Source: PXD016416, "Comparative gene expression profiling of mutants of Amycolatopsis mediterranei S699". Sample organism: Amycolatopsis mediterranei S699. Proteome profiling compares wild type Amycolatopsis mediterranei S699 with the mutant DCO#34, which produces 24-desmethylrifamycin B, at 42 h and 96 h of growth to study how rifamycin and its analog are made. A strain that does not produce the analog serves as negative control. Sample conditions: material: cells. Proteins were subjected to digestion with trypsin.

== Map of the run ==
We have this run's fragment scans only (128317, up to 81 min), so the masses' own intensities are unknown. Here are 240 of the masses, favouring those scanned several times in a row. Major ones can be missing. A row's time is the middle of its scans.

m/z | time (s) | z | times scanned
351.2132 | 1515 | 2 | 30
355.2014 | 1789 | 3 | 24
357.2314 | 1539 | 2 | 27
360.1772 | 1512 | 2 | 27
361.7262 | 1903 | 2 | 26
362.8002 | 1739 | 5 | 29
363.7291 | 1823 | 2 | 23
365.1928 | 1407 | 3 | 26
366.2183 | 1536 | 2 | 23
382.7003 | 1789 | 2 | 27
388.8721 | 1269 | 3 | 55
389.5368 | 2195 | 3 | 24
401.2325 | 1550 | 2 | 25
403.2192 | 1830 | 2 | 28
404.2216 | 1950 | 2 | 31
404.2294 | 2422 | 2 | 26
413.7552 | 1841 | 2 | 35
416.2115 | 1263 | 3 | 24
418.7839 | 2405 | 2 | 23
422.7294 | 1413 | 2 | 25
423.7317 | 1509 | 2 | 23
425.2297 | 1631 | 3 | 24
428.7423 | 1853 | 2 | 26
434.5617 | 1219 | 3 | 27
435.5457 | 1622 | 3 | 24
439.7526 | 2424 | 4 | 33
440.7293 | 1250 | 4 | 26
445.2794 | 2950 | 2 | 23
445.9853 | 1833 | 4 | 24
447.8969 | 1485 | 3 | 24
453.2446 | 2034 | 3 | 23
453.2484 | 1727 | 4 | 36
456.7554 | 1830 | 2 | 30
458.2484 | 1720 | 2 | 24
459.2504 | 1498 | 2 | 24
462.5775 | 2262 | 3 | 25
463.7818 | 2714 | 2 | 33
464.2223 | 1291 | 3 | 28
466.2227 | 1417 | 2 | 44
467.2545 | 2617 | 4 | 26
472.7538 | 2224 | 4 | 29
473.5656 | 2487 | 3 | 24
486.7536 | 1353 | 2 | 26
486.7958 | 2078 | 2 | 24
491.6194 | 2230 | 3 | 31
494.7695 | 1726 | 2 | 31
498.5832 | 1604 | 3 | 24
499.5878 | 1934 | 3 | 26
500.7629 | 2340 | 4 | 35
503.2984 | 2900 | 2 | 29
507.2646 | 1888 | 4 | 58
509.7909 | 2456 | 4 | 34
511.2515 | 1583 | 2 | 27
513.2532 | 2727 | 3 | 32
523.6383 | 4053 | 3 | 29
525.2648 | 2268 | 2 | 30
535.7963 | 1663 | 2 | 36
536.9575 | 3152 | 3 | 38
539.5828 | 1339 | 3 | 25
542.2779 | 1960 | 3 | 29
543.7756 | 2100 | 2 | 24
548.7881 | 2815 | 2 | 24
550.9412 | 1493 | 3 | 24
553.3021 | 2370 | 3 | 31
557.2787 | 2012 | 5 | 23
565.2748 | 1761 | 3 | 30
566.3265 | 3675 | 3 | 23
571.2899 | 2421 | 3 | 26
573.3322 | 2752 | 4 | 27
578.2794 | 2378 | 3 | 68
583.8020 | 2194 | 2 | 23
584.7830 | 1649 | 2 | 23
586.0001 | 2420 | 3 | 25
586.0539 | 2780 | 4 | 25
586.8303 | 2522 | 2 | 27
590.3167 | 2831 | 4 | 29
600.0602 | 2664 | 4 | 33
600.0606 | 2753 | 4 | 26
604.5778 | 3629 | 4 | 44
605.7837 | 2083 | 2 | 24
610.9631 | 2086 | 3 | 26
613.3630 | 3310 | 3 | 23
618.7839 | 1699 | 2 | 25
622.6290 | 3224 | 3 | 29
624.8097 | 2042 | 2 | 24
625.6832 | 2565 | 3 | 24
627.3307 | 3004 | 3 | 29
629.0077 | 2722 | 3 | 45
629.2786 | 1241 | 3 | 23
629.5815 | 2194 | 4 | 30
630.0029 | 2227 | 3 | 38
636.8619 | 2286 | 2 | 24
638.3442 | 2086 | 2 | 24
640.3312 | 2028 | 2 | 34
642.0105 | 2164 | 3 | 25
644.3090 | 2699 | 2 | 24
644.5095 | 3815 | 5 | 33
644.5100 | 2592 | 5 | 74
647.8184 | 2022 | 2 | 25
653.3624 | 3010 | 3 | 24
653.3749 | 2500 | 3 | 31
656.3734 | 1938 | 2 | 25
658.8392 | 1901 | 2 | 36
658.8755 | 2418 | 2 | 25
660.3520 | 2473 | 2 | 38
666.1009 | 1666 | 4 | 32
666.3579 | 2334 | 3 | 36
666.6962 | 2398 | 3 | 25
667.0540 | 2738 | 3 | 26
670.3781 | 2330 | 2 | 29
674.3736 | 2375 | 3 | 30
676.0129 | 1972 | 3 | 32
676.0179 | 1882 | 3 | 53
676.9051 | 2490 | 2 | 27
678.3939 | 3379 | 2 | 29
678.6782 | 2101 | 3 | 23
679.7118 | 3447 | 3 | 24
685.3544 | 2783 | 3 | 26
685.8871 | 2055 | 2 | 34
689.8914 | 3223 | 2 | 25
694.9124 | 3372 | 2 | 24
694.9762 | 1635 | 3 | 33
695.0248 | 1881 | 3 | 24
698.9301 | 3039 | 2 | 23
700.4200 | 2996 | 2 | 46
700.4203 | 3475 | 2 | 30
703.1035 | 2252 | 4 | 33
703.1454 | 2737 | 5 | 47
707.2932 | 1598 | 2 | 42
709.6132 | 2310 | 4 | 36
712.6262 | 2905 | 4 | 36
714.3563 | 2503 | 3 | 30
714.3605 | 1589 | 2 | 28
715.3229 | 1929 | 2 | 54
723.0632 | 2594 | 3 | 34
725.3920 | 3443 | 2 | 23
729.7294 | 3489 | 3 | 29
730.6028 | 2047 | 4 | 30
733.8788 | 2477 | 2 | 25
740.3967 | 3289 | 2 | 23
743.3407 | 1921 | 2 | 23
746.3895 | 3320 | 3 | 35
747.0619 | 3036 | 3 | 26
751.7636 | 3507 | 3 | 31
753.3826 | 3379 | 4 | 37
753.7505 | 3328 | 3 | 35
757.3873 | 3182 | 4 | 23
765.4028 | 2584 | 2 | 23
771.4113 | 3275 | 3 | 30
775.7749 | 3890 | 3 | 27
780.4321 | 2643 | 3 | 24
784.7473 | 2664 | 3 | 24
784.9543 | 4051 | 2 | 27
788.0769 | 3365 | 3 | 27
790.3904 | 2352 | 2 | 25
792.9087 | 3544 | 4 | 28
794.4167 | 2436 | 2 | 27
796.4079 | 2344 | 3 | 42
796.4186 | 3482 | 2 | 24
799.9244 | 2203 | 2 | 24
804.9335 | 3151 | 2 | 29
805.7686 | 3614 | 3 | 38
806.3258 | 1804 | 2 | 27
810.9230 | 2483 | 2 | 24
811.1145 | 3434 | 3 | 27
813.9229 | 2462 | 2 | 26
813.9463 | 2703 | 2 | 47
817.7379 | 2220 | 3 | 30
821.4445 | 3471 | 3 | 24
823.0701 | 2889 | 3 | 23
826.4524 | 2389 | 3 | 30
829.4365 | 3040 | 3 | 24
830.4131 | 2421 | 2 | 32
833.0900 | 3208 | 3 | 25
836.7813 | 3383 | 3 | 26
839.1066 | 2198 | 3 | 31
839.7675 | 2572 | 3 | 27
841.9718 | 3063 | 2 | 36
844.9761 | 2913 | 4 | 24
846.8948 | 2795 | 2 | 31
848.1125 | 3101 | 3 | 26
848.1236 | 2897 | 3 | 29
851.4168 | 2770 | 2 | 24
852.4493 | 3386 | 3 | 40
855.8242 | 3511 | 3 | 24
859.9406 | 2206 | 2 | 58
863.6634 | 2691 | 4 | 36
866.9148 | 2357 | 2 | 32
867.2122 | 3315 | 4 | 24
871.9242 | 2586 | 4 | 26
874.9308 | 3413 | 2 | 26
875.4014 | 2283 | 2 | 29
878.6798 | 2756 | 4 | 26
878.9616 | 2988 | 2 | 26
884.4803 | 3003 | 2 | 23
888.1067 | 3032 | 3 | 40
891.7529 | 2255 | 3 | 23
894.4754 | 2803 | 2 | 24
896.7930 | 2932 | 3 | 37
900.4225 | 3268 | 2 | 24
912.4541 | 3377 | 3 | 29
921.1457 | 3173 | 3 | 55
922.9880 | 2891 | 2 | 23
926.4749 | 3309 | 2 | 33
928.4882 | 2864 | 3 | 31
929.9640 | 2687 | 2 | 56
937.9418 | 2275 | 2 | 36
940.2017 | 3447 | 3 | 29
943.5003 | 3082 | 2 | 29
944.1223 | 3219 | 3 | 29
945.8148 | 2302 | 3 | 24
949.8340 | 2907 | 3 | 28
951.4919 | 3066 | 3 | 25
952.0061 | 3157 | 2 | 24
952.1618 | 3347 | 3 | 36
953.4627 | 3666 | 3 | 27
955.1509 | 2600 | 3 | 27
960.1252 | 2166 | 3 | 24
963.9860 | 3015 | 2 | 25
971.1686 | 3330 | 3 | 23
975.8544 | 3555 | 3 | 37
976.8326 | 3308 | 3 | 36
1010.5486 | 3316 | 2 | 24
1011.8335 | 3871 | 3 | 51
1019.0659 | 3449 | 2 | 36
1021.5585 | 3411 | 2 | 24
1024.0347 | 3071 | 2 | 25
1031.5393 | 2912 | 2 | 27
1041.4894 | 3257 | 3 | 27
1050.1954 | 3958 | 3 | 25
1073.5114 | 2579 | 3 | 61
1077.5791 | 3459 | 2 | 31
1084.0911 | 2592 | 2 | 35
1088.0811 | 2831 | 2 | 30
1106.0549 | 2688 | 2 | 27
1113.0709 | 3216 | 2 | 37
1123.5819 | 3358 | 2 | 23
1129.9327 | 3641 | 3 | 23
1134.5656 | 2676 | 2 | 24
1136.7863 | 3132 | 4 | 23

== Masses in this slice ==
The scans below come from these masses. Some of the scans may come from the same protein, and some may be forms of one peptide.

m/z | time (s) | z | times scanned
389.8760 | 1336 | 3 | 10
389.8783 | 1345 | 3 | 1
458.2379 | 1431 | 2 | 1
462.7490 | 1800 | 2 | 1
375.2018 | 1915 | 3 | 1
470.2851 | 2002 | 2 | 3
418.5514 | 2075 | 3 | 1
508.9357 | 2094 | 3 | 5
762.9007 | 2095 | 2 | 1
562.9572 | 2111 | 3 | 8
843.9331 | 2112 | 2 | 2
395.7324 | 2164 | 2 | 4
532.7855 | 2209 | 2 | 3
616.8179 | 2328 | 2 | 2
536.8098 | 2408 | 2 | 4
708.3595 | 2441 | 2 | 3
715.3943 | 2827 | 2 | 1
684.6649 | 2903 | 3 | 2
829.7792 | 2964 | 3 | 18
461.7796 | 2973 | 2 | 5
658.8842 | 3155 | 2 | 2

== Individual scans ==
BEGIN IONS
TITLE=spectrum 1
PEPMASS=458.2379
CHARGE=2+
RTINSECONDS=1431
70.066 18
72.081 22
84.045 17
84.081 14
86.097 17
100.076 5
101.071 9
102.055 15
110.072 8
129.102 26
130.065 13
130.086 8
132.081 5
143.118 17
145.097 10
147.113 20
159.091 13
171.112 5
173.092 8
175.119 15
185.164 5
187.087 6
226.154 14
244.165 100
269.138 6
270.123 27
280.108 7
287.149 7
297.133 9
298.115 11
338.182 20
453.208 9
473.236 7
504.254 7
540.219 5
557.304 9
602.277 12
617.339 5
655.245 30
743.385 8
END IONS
Peptide: ATWSHSVK
Conf.: favoured
Annotation: imm V at 72.081, imm K-NH3 at 84.081, imm H at 110.072, y1-H2O at 129.102, y1-NH3 at 130.086, a2 at 145.097, y1 at 147.113, imm W at 159.091, b2 at 173.092, y5 at 557.304, y6 at 743.385

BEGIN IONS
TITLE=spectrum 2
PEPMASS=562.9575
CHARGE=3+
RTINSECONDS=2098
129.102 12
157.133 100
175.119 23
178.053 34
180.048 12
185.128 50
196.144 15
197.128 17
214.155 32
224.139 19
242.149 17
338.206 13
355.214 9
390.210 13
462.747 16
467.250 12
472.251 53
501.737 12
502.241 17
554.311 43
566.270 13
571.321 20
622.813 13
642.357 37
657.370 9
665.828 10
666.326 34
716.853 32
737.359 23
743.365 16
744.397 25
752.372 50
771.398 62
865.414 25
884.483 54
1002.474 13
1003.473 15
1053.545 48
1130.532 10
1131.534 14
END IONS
Peptide: ALATSLGAHQAFESGAR
Conf.: secure
Annotation: a2 at 157.133, y1 at 175.119, b2 at 185.128, LGA internal at 242.149, y4 at 390.210, y9 2+ at 501.737, y13 2+ at 665.828, y6 at 666.326, y7 at 737.359, y8 at 865.414, y9 at 1002.474, y9 isotope at 1003.473, y11 at 1130.532, y11 isotope at 1131.534

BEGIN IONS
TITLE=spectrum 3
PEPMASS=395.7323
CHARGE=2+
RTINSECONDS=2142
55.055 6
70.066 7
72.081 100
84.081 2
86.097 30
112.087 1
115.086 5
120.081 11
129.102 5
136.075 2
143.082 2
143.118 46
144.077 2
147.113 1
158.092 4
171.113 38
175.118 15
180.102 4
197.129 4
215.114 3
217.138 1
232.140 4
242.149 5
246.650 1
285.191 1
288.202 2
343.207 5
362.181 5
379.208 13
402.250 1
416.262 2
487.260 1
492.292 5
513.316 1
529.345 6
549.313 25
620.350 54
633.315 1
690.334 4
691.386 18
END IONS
Peptide: VAAGLFGR
Conf.: secure
Annotation: imm V at 72.081, imm L/I at 86.097, imm R-NH3 at 112.087, AA-CO internal at 115.086, imm F at 120.081, AA internal at 143.082, a2 at 143.118, y1-NH3 at 158.092, b2 at 171.113, y1 at 175.118, y2-NH3 at 215.114, y2 at 232.140, b3 at 242.149, y4 2+ at 246.650, y3-NH3 at 362.181, y3 at 379.208, y4 at 492.292, y5 at 549.313, y6 at 620.350, y7 at 691.386

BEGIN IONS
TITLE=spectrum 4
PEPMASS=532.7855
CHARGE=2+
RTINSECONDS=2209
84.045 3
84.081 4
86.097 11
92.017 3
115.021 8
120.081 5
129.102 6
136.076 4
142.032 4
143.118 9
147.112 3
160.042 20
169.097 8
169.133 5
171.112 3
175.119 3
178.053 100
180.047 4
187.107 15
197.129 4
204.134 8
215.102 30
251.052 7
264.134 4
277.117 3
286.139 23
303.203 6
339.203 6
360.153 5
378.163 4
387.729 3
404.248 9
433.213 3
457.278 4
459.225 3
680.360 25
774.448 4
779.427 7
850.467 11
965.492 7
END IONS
Peptide: VDAVFETVGK
Conf.: secure
Annotation: imm E-H2O at 84.045, imm K-NH3 at 84.081, imm F at 120.081, y1-H2O at 129.102, y1 at 147.112, a2 at 187.107, y2 at 204.134, b2 at 215.102, b3 at 286.139, y3 at 303.203, FET-H2O internal at 360.153, FET internal at 378.163, y4 at 404.248, y6 at 680.360, y7 at 779.427, y8 at 850.467, y9 at 965.492

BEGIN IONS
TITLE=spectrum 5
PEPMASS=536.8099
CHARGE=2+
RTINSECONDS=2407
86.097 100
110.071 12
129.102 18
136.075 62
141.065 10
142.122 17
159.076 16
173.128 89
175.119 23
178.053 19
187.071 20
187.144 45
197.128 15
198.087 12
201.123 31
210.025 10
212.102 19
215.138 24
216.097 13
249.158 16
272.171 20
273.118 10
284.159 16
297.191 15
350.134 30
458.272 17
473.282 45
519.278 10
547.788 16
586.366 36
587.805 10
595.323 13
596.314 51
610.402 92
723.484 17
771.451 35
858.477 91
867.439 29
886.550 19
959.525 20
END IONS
Peptide: LTSGQLGQLR
Conf.: secure
Annotation: imm L/I at 86.097, y1 at 175.119, a2 at 187.144, b2-H2O at 197.128, b2 at 215.138, SGQ internal at 273.118, b3-H2O at 284.159, y4 at 473.282, y5 at 586.366, y7 at 771.451, y8 at 858.477, y9 at 959.525

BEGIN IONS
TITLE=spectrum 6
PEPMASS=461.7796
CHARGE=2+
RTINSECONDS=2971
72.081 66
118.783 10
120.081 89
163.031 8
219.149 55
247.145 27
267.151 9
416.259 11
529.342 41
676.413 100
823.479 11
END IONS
Peptide: VFFLQLR
Conf.: secure
Annotation: imm V at 72.081, imm F at 120.081, a2 at 219.149, b2 at 247.145, y3 at 416.259, y4 at 529.342, y5 at 676.413, y6 at 823.479

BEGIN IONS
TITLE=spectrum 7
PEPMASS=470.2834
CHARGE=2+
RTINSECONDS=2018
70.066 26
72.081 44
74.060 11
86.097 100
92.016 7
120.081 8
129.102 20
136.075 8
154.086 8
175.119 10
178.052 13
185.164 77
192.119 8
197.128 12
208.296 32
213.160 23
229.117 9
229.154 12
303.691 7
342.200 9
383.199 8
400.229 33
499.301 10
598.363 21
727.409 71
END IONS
Peptide: LVEVVPGAR
Conf.: secure
Annotation: imm P at 70.066, imm V at 72.081, imm L/I at 86.097, y1 at 175.119, a2 at 185.164, VP internal at 197.128, b2 at 213.160, VE internal at 229.117, b3 at 342.200, y4-NH3 at 383.199, y4 at 400.229, y5 at 499.301, y6 at 598.363, y7 at 727.409

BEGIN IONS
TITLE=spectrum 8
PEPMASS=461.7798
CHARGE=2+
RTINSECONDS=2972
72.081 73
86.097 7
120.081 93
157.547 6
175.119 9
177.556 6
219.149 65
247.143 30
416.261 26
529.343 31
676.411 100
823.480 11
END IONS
Same precursor as scan 6 and at about the same time. The peaks in common include that scan's b2, y3, y4, y5 and y6.
Peptide: VFFLQLR
Conf.: secure
Annotation: imm V at 72.081, imm L/I at 86.097, imm F at 120.081, y1 at 175.119, a2 at 219.149, b2 at 247.143, y3 at 416.261, y4 at 529.343, y5 at 676.411, y6 at 823.480

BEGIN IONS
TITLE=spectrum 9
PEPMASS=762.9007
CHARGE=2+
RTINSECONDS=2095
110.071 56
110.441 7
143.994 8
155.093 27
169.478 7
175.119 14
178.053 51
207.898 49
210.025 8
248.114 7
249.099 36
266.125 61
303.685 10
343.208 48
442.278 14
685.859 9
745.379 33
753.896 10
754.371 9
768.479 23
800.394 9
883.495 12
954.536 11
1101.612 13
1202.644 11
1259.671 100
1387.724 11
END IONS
Peptide: HQGTFADQVVVPAR
Conf.: secure
Annotation: imm H at 110.071, y1 at 175.119, b2-H2O at 248.114, b2-NH3 at 249.099, b2 at 266.125, y3 at 343.208, y4 at 442.278, y13-NH3 2+ at 685.859, p-H2O 2+ at 753.896, p-NH3 2+ at 754.371, y7 at 768.479, y8 at 883.495, y9 at 954.536, y10 at 1101.612, y11 at 1202.644, y12 at 1259.671, y13 at 1387.724

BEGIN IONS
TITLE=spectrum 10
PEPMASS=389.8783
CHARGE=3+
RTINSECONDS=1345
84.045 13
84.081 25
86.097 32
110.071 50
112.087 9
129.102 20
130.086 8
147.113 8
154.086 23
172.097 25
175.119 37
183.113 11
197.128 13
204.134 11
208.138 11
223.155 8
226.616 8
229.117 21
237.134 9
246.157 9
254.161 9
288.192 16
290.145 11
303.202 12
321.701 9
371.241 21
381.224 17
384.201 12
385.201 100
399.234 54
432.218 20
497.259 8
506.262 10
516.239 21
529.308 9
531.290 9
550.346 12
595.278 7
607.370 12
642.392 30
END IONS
Peptide: RIEPRPEDR
Conf.: secure
Annotation: imm E-H2O at 84.045, imm L/I at 86.097, imm R-NH3 at 112.087, y1 at 175.119, PR internal at 254.161, y2 at 290.145, a3 at 371.241, b3-H2O at 381.224, p-NH3 3+ at 384.201, y6 2+ at 385.201, b3 at 399.234, b8 2+ at 497.259, y8 2+ at 506.262, y4 at 516.239, PRPED internal at 595.278

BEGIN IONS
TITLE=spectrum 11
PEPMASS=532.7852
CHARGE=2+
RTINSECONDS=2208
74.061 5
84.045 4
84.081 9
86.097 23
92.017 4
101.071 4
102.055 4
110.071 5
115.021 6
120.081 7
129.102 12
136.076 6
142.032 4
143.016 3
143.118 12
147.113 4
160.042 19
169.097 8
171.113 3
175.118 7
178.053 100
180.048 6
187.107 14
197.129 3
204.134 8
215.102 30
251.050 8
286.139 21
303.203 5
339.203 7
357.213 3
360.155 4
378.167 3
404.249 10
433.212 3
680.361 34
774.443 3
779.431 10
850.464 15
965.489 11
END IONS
The same precursor as scan 4 and at about the same time. The peaks in common include that scan's y1, y2, y3, y4, y6, y7, y8 and y9.
Peptide: VDAVFETVGK
Conf.: secure
Annotation: imm T at 74.061, imm E-H2O at 84.045, imm K-NH3 at 84.081, imm E at 102.055, imm F at 120.081, y1-H2O at 129.102, y1 at 147.113, a2 at 187.107, y2 at 204.134, b2 at 215.102, b3 at 286.139, y3 at 303.203, FET-H2O internal at 360.155, FET internal at 378.167, y4 at 404.249, y6 at 680.361, y7 at 779.431, y8 at 850.464, y9 at 965.489

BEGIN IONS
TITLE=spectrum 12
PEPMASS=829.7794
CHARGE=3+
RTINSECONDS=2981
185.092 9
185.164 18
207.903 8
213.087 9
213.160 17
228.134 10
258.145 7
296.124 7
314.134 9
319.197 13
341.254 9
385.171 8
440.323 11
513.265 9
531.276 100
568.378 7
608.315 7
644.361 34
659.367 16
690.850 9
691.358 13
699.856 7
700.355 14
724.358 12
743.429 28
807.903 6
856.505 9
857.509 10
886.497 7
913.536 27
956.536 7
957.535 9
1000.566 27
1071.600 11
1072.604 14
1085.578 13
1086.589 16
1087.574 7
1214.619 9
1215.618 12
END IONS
Peptide: no peptide assigned

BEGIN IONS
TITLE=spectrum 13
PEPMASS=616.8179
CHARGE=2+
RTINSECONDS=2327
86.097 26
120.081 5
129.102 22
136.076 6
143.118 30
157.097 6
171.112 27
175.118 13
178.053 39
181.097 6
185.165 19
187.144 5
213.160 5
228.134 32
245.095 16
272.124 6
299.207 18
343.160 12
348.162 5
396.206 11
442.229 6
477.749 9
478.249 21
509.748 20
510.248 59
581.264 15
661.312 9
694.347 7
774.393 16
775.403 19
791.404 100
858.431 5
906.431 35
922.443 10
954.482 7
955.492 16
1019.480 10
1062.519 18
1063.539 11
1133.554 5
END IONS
Peptide: VAGVDPLGGYER
Conf.: secure
Annotation: imm L/I at 86.097, GV-CO internal at 129.102, imm Y at 136.076, a2 at 143.118, GV internal at 157.097, b2 at 171.112, y1 at 175.118, b3 at 228.134, GVD internal at 272.124, AGVD internal at 343.160, y7 2+ at 396.206, b5 at 442.229, y5 at 581.264, y6 at 694.347, y7 at 791.404, y8 at 906.431, y10 at 1062.519, y11 at 1133.554

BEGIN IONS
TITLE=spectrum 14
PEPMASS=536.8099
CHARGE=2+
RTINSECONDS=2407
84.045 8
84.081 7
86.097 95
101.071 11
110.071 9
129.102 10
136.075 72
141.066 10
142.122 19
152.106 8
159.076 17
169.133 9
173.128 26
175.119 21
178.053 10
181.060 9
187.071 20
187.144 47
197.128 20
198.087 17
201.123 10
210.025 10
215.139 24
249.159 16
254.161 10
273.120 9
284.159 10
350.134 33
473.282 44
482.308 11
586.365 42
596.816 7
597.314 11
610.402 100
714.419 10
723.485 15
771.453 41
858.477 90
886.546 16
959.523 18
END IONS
Same precursor as scan 5 and at about the same time. The peaks in common include that scan's b2, y1, y4, y5, y8 and y9.
Peptide: LTSGQLGQLR
Conf.: secure
Annotation: imm Q-NH3 at 84.045, imm L/I at 86.097, imm Q at 101.071, y1 at 175.119, a2 at 187.144, b2-H2O at 197.128, b2 at 215.139, SGQ internal at 273.120, b3-H2O at 284.159, y4 at 473.282, y5 at 586.365, y6 at 714.419, y8 at 858.477, y9 at 959.523

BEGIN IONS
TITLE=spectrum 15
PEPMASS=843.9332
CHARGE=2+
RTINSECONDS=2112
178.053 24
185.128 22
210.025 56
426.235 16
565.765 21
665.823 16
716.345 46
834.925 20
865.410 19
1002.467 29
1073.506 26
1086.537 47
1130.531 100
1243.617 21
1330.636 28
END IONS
Same neutral mass as scan 2, at another charge and at about the same time. The peaks in common include scan 2's b2, y8, y9, y11 and y13 2+.
Peptide: ALATSLGAHQAFESGAR
Conf.: secure
Annotation: b2 at 185.128, b5-H2O at 426.235, y11 2+ at 565.765, y13 2+ at 665.823, y14 2+ at 716.345, p-H2O 2+ at 834.925, y8 at 865.410, y9 at 1002.467, y10 at 1073.506, y11 at 1130.531, y12 at 1243.617, y13 at 1330.636

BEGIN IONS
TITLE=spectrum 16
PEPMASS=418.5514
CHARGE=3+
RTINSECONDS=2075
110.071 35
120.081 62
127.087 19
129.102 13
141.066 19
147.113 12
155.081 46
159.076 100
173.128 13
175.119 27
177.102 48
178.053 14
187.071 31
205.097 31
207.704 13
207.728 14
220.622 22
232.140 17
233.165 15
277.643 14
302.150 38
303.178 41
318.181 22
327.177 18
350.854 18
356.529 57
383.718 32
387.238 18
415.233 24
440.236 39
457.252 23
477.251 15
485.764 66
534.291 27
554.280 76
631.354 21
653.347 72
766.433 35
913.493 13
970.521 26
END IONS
Peptide: DAPGFLVNHAGR
Conf.: secure
Annotation: imm H at 110.071, imm F at 120.081, PG-CO internal at 127.087, PG internal at 155.081, a2 at 159.076, y1 at 175.119, GF-CO internal at 177.102, b2 at 187.071, GF internal at 205.097, y4 2+ at 220.622, y2 at 232.140, y5 2+ at 277.643, PGF internal at 302.150, y3 at 303.178, GFL internal at 318.181, y6 2+ at 327.177, y10 3+ at 356.529, y7 2+ at 383.718, PGFL internal at 415.233, y4 at 440.236, y8 2+ at 457.252, y9-NH3 2+ at 477.251, y9 2+ at 485.764, y10 2+ at 534.291, y5 at 554.280, y6 at 653.347, y7 at 766.433, y8 at 913.493, y9 at 970.521

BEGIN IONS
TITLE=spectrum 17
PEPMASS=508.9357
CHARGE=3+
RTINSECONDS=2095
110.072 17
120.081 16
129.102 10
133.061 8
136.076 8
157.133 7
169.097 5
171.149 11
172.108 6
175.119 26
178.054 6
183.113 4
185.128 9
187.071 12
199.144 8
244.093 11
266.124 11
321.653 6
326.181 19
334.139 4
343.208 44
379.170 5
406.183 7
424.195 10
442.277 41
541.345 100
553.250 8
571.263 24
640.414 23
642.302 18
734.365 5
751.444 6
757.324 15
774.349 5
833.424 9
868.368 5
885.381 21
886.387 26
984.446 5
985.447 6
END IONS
The same neutral mass as scan 9, at another charge and at about the same time. Shared peaks include scan 9's b2, y1, y3 and y4.
Peptide: HQGTFADQVVVPAR
Conf.: secure
Annotation: imm H at 110.072, imm F at 120.081, PA internal at 169.097, VV-CO internal at 171.149, y3 2+ at 172.108, y1 at 175.119, AD internal at 187.071, VV internal at 199.144, DQ internal at 244.093, b2 at 266.124, b6 2+ at 321.653, y3-NH3 at 326.181, FAD internal at 334.139, y3 at 343.208, b7 2+ at 379.170, b4-H2O at 406.183, b4 at 424.195, y4 at 442.277, y5 at 541.345, b5-H2O at 553.250, b5 at 571.263, y6 at 640.414, b6 at 642.302, y7-NH3 at 751.444, b7 at 757.324, b8-NH3 at 868.368, b8 at 885.381, b9 at 984.446, b9 isotope at 985.447

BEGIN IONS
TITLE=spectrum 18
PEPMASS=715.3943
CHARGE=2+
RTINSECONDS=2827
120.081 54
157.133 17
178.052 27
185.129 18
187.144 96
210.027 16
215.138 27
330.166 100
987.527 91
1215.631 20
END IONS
Peptide: TIDLPIVESTVDK
Conf.: probable
Annotation: a2 at 187.144, b2 at 215.138, b3 at 330.166, y9 at 987.527, y11 at 1215.631

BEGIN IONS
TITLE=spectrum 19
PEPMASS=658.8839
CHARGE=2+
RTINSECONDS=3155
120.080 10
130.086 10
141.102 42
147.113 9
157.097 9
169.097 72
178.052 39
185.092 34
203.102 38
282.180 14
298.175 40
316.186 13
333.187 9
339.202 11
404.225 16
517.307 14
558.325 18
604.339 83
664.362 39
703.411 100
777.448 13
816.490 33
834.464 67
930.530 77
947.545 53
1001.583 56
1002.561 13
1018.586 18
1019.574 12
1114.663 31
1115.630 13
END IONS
Peptide: TTLANLVSIATGR
Conf.: secure
Annotation: b2-H2O at 185.092, b2 at 203.102, b3-H2O at 298.175, b3 at 316.186, y3 at 333.187, y4 at 404.225, y5 at 517.307, y6 at 604.339, y7 at 703.411, y8 at 816.490, y9 at 930.530, y11 at 1114.663
Probable co-eluting peptide: LSPALGIGAFLEK, charge 2, m/z 658.38; its peaks: y1 at 147.113, y6 at 664.362, y7 at 777.448, y8 at 834.464, y10 at 1018.586

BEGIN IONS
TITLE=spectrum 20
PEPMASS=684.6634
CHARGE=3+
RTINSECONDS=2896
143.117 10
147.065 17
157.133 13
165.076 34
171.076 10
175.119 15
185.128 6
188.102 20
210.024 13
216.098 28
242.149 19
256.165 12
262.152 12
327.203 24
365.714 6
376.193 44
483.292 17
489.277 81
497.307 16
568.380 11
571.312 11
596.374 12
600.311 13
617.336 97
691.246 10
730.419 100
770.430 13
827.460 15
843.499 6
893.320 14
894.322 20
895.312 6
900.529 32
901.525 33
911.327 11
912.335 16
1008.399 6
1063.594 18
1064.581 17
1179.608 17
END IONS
Peptide: no reliable match

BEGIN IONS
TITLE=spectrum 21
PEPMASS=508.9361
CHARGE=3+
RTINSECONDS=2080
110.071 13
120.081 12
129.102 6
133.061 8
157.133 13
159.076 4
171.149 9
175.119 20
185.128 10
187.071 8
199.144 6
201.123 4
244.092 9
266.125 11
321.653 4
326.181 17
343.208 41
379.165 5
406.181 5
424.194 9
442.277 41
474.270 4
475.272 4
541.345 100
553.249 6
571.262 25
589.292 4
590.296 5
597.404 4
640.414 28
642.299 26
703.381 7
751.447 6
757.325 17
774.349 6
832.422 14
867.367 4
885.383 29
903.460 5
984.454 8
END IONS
Same neutral mass as scan 9, at another charge and at about the same time. The peaks in common include that scan's b2, y1, y3 and y4.
Peptide: HQGTFADQVVVPAR
Conf.: secure
Annotation: imm H at 110.071, imm F at 120.081, GT internal at 159.076, VV-CO internal at 171.149, y1 at 175.119, AD internal at 187.071, VV internal at 199.144, DQ internal at 244.092, b2 at 266.125, b6 2+ at 321.653, y3-NH3 at 326.181, y3 at 343.208, b7 2+ at 379.165, b4-H2O at 406.181, b4 at 424.194, y4 at 442.277, y5 at 541.345, b5-H2O at 553.249, b5 at 571.262, y6 at 640.414, b6 at 642.299, y7-NH3 at 751.447, b7 at 757.325, b8-H2O at 867.367, b8 at 885.383, b9 at 984.454

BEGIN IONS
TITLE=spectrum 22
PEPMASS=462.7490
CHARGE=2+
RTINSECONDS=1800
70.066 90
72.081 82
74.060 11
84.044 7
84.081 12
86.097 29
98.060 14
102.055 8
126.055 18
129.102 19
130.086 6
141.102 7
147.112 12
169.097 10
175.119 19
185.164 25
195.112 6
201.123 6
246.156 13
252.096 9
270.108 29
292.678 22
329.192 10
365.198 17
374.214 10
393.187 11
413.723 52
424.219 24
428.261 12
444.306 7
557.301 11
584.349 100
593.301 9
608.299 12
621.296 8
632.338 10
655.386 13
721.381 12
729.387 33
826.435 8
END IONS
Peptide: DGPAPIAQR
Conf.: secure
Annotation: imm P at 70.066, imm Q-NH3 at 84.044, imm L/I at 86.097, y1 at 175.119, b3-H2O at 252.096, b3 at 270.108, y5 2+ at 292.678, y3 at 374.214, y5 at 584.349, y6 at 655.386

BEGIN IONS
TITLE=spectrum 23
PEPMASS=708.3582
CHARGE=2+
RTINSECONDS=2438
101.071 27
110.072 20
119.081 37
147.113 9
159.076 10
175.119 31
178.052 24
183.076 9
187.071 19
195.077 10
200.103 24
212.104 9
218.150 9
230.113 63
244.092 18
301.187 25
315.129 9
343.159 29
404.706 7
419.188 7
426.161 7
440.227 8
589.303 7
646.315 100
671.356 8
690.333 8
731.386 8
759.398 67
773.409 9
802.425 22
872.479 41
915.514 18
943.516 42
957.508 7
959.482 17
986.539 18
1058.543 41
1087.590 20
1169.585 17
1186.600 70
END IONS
Peptide: TQQDALLGAVEDR
Conf.: secure
Annotation: imm Q at 101.071, DA-CO internal at 159.076, y1 at 175.119, DA internal at 187.071, b2-H2O at 212.104, b2 at 230.113, QD internal at 244.092, QDA internal at 315.129, y3 at 419.188, y6 at 646.315, y7 at 759.398, y8 at 872.479, y9 at 943.516, y10 at 1058.543, y11-NH3 at 1169.585, y11 at 1186.600

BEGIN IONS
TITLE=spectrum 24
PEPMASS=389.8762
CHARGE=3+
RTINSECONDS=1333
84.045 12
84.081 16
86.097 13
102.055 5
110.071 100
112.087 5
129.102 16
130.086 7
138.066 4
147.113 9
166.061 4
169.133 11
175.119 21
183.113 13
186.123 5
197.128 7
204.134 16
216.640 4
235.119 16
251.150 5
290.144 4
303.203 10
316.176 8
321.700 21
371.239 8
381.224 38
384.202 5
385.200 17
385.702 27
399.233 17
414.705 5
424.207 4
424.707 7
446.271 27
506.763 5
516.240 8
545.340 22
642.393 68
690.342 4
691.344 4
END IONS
Peptide: QVIHGQSDVGK
Conf.: favoured
Next best: RIEPRPEDR - outside chance
The fragments do not clearly separate these candidates.
Annotation (best match): imm Q-NH3 at 84.045, imm K-NH3 at 84.081, imm L/I at 86.097, imm H at 110.071, y1-H2O at 129.102, y1-NH3 at 130.086, y1 at 147.113, y2-H2O at 186.123, y2 at 204.134, y3 at 303.203, p-NH3 3+ at 384.202, b8-H2O 2+ at 424.207, y7 at 690.342

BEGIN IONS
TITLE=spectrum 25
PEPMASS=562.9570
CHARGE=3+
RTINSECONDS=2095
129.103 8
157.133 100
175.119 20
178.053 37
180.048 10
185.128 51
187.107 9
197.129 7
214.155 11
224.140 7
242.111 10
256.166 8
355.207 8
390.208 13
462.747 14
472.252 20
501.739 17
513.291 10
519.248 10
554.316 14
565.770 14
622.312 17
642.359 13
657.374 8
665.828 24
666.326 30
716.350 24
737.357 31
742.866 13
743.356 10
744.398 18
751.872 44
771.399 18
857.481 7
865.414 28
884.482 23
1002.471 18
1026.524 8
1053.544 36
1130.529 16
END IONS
The same precursor as scan 2 and at about the same time. Shared peaks include that scan's y4, y6, y7, y8, y9, y9 2+, y11 and y13 2+.
Peptide: ALATSLGAHQAFESGAR
Conf.: secure
Annotation: a2 at 157.133, y1 at 175.119, b2 at 185.128, b3 at 256.166, y4 at 390.208, y9 2+ at 501.739, y5 at 519.248, y11 2+ at 565.770, y12 2+ at 622.312, y13 2+ at 665.828, y6 at 666.326, y14 2+ at 716.350, y7 at 737.357, y15-H2O 2+ at 742.866, y15-NH3 2+ at 743.356, y15 2+ at 751.872, y8 at 865.414, y9 at 1002.471, y11 at 1130.529

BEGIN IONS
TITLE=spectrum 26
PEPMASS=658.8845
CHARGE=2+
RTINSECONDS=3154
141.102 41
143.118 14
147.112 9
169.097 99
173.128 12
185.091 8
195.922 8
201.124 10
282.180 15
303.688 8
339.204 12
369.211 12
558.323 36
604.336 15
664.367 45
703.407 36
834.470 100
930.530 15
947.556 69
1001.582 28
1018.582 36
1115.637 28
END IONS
Same precursor as scan 19 and at about the same time. Recurring here: scan 19's y6, y7 and y9.
Peptide: TTLANLVSIATGR
Conf.: probable
Next best: LSPALGIGAFLEK isolated at M+1 - outside chance
The fragments do not clearly separate these candidates.
Annotation (best match): b2-H2O at 185.091, b4-H2O at 369.211, y6 at 604.336, y7 at 703.407, y9 at 930.530, y10 at 1001.582

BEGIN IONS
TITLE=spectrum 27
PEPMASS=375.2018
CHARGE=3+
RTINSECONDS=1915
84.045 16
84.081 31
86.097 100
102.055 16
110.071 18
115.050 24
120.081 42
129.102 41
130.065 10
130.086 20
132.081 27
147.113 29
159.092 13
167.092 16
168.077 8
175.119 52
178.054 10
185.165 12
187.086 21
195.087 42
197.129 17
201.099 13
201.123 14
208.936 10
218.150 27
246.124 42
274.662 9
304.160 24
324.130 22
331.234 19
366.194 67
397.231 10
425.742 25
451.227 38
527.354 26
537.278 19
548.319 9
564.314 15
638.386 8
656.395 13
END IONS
Peptide: SWGHEPVLAK
Conf.: secure
Annotation: imm E-H2O at 84.045, imm K-NH3 at 84.081, imm L/I at 86.097, imm E at 102.055, imm H at 110.071, y1-H2O at 129.102, y1-NH3 at 130.086, y1 at 147.113, imm W at 159.092, y2-NH3 at 201.123, y2 at 218.150, a2 at 246.124, GHE internal at 324.130, y3 at 331.234, y7 2+ at 397.231, y8 2+ at 425.742, y5 at 527.354, y6-H2O at 638.386, y6 at 656.395

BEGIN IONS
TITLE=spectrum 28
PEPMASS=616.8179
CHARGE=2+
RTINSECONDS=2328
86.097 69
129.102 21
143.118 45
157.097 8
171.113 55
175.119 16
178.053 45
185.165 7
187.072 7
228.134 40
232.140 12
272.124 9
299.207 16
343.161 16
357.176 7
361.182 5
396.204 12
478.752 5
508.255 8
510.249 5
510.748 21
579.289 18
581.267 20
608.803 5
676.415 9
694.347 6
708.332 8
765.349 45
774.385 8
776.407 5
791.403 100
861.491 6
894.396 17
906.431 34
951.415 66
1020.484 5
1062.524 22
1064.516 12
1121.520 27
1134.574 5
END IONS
The same precursor as scan 13 and at about the same time. Recurring here: scan 13's b3, y1, y5, y6, y7, y7 2+, y8 and y10.
Peptide: VAGVDPLGGYER
Conf.: secure
Annotation: imm L/I at 86.097, GV-CO internal at 129.102, a2 at 143.118, GV internal at 157.097, b2 at 171.113, y1 at 175.119, b3 at 228.134, GVD internal at 272.124, AGVD internal at 343.161, y7 2+ at 396.204, y5 at 581.267, y6 at 694.347, y7 at 791.403, y8 at 906.431, y10 at 1062.524
Probable co-eluting peptide: IGLGEGEAFEGR, charge 2, m/z 617.80; its peaks: y2 at 232.140, y3 at 361.182, y4 at 508.255, y5 at 579.289, y6 at 708.332, y7 at 765.349, y8 at 894.396, y9 at 951.415, y11 at 1121.520

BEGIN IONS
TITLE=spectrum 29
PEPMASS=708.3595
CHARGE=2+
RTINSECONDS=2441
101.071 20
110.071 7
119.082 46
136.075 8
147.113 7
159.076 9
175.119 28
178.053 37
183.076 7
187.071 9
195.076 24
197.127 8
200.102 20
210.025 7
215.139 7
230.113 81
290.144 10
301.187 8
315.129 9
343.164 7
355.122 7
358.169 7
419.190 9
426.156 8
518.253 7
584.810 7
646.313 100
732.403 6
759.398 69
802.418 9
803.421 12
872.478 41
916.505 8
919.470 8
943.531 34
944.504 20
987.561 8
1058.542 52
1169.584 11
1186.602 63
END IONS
Same precursor as scan 23 and at about the same time. The peaks in common include scan 23's y1, y3, y6, y7, y8, y9, y10 and y11.
Peptide: TQQDALLGAVEDR
Conf.: secure
Annotation: imm Q at 101.071, DA-CO internal at 159.076, y1 at 175.119, DA internal at 187.071, b2 at 230.113, y2 at 290.144, QDA internal at 315.129, b3 at 358.169, y3 at 419.190, y4 at 518.253, y11-H2O 2+ at 584.810, y6 at 646.313, y7 at 759.398, y8 at 872.478, y9 at 943.531, y10 at 1058.542, y11-NH3 at 1169.584, y11 at 1186.602

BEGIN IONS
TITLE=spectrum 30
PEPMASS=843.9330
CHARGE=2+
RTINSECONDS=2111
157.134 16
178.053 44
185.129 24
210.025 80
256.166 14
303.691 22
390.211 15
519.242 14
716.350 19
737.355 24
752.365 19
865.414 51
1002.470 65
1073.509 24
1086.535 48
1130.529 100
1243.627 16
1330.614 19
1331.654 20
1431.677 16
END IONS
The same precursor as scan 15 and at about the same time. Shared peaks include that scan's b2, y8, y9, y10, y11, y12 and y14 2+.
Peptide: ALATSLGAHQAFESGAR
Conf.: secure
Annotation: a2 at 157.134, b2 at 185.129, b3 at 256.166, y4 at 390.211, y5 at 519.242, y14 2+ at 716.350, y7 at 737.355, y8 at 865.414, y9 at 1002.470, y10 at 1073.509, y11 at 1130.529, y12 at 1243.627, y14 at 1431.677

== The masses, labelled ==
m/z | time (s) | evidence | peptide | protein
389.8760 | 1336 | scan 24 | QVIHGQSDVGK (uncertain) | Probable adenylyltransferase/sulfurtransferase MoeZ (A0A9R0U6I5), if the peptide is right
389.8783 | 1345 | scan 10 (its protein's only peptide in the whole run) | RIEPRPEDR | Cytochrome c oxidase polypeptide 4 (A0A9R0U7P3) (rests on one peptide)
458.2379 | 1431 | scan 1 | ATWSHSVK (uncertain) | NADPH:quinone reductase and related Zn-dependent oxidoreductase (A0A9R0P2X9), if the peptide is right
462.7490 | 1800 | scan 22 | DGPAPIAQR | 3-hydroxybutyryl-CoA dehydrogenase (A0A9R0UDZ0)
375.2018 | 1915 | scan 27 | SWGHEPVLAK | 3-hydroxybutyryl-CoA dehydrogenase (A0A9R0UDZ0)
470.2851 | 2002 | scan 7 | LVEVVPGAR | 3-hydroxybutyryl-CoA dehydrogenase (A0A9R0UDZ0)
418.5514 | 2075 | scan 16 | DAPGFLVNHAGR | 3-hydroxybutyryl-CoA dehydrogenase (A0A9R0UDZ0)
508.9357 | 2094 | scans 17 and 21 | HQGTFADQVVVPAR | NADPH:quinone reductase and related Zn-dependent oxidoreductase (A0A9R0P2X9)
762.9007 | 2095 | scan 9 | HQGTFADQVVVPAR | NADPH:quinone reductase and related Zn-dependent oxidoreductase (A0A9R0P2X9)
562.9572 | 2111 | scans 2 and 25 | ALATSLGAHQAFESGAR | NADPH:quinone reductase and related Zn-dependent oxidoreductase (A0A9R0P2X9)
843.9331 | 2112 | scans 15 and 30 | ALATSLGAHQAFESGAR | NADPH:quinone reductase and related Zn-dependent oxidoreductase (A0A9R0P2X9)
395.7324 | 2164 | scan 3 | VAAGLFGR | 3-hydroxybutyryl-CoA dehydrogenase (A0A9R0UDZ0)
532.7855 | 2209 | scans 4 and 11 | VDAVFETVGK | NADPH:quinone reductase and related Zn-dependent oxidoreductase (A0A9R0P2X9)
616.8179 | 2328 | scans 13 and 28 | VAGVDPLGGYER | 3-hydroxybutyryl-CoA dehydrogenase (A0A9R0UDZ0)
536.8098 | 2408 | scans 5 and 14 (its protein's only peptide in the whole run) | LTSGQLGQLR | Uncharacterized protein (A0A9R0NQ62) (rests on one peptide)
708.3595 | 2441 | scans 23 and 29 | TQQDALLGAVEDR | Replication-associated recombination protein A (A0A9R0NV86)
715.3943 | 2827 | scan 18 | TIDLPIVESTVDK | Replication-associated recombination protein A (A0A9R0NV86)
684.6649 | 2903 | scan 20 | not assigned | -
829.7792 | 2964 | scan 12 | not assigned | -
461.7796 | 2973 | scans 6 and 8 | VFFLQLR | NADPH:quinone reductase and related Zn-dependent oxidoreductase (A0A9R0P2X9)
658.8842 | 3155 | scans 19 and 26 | TTLANLVSIATGR | Replication-associated recombination protein A (A0A9R0NV86)

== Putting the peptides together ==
- Scans 2, 4, 6, 8, 9, 11, 15, 17, 21, 25 and 30: 4 peptides of NADPH:quinone reductase and related Zn-dependent oxidoreductase (RAM_34220, A0A9R0P2X9). These scans cover residues 106-119, 194-210, 215-224 and 258-264 of its 321 residues. Scan 1 may belong here too.
- Scans 3, 7, 13, 16, 22, 27 and 28: 6 peptides of 3-hydroxybutyryl-CoA dehydrogenase (RAM_45845, A0A9R0UDZ0). These scans cover residues 155-163, 178-199, 272-279, 360-371 and 405-413 of its 507 residues.
- Scans 18, 19, 23, 26 and 29: 3 peptides of Replication-associated recombination protein A (RAM_13770, A0A9R0NV86). These scans cover residues 85-97, 143-155 and 249-261 of its 458 residues.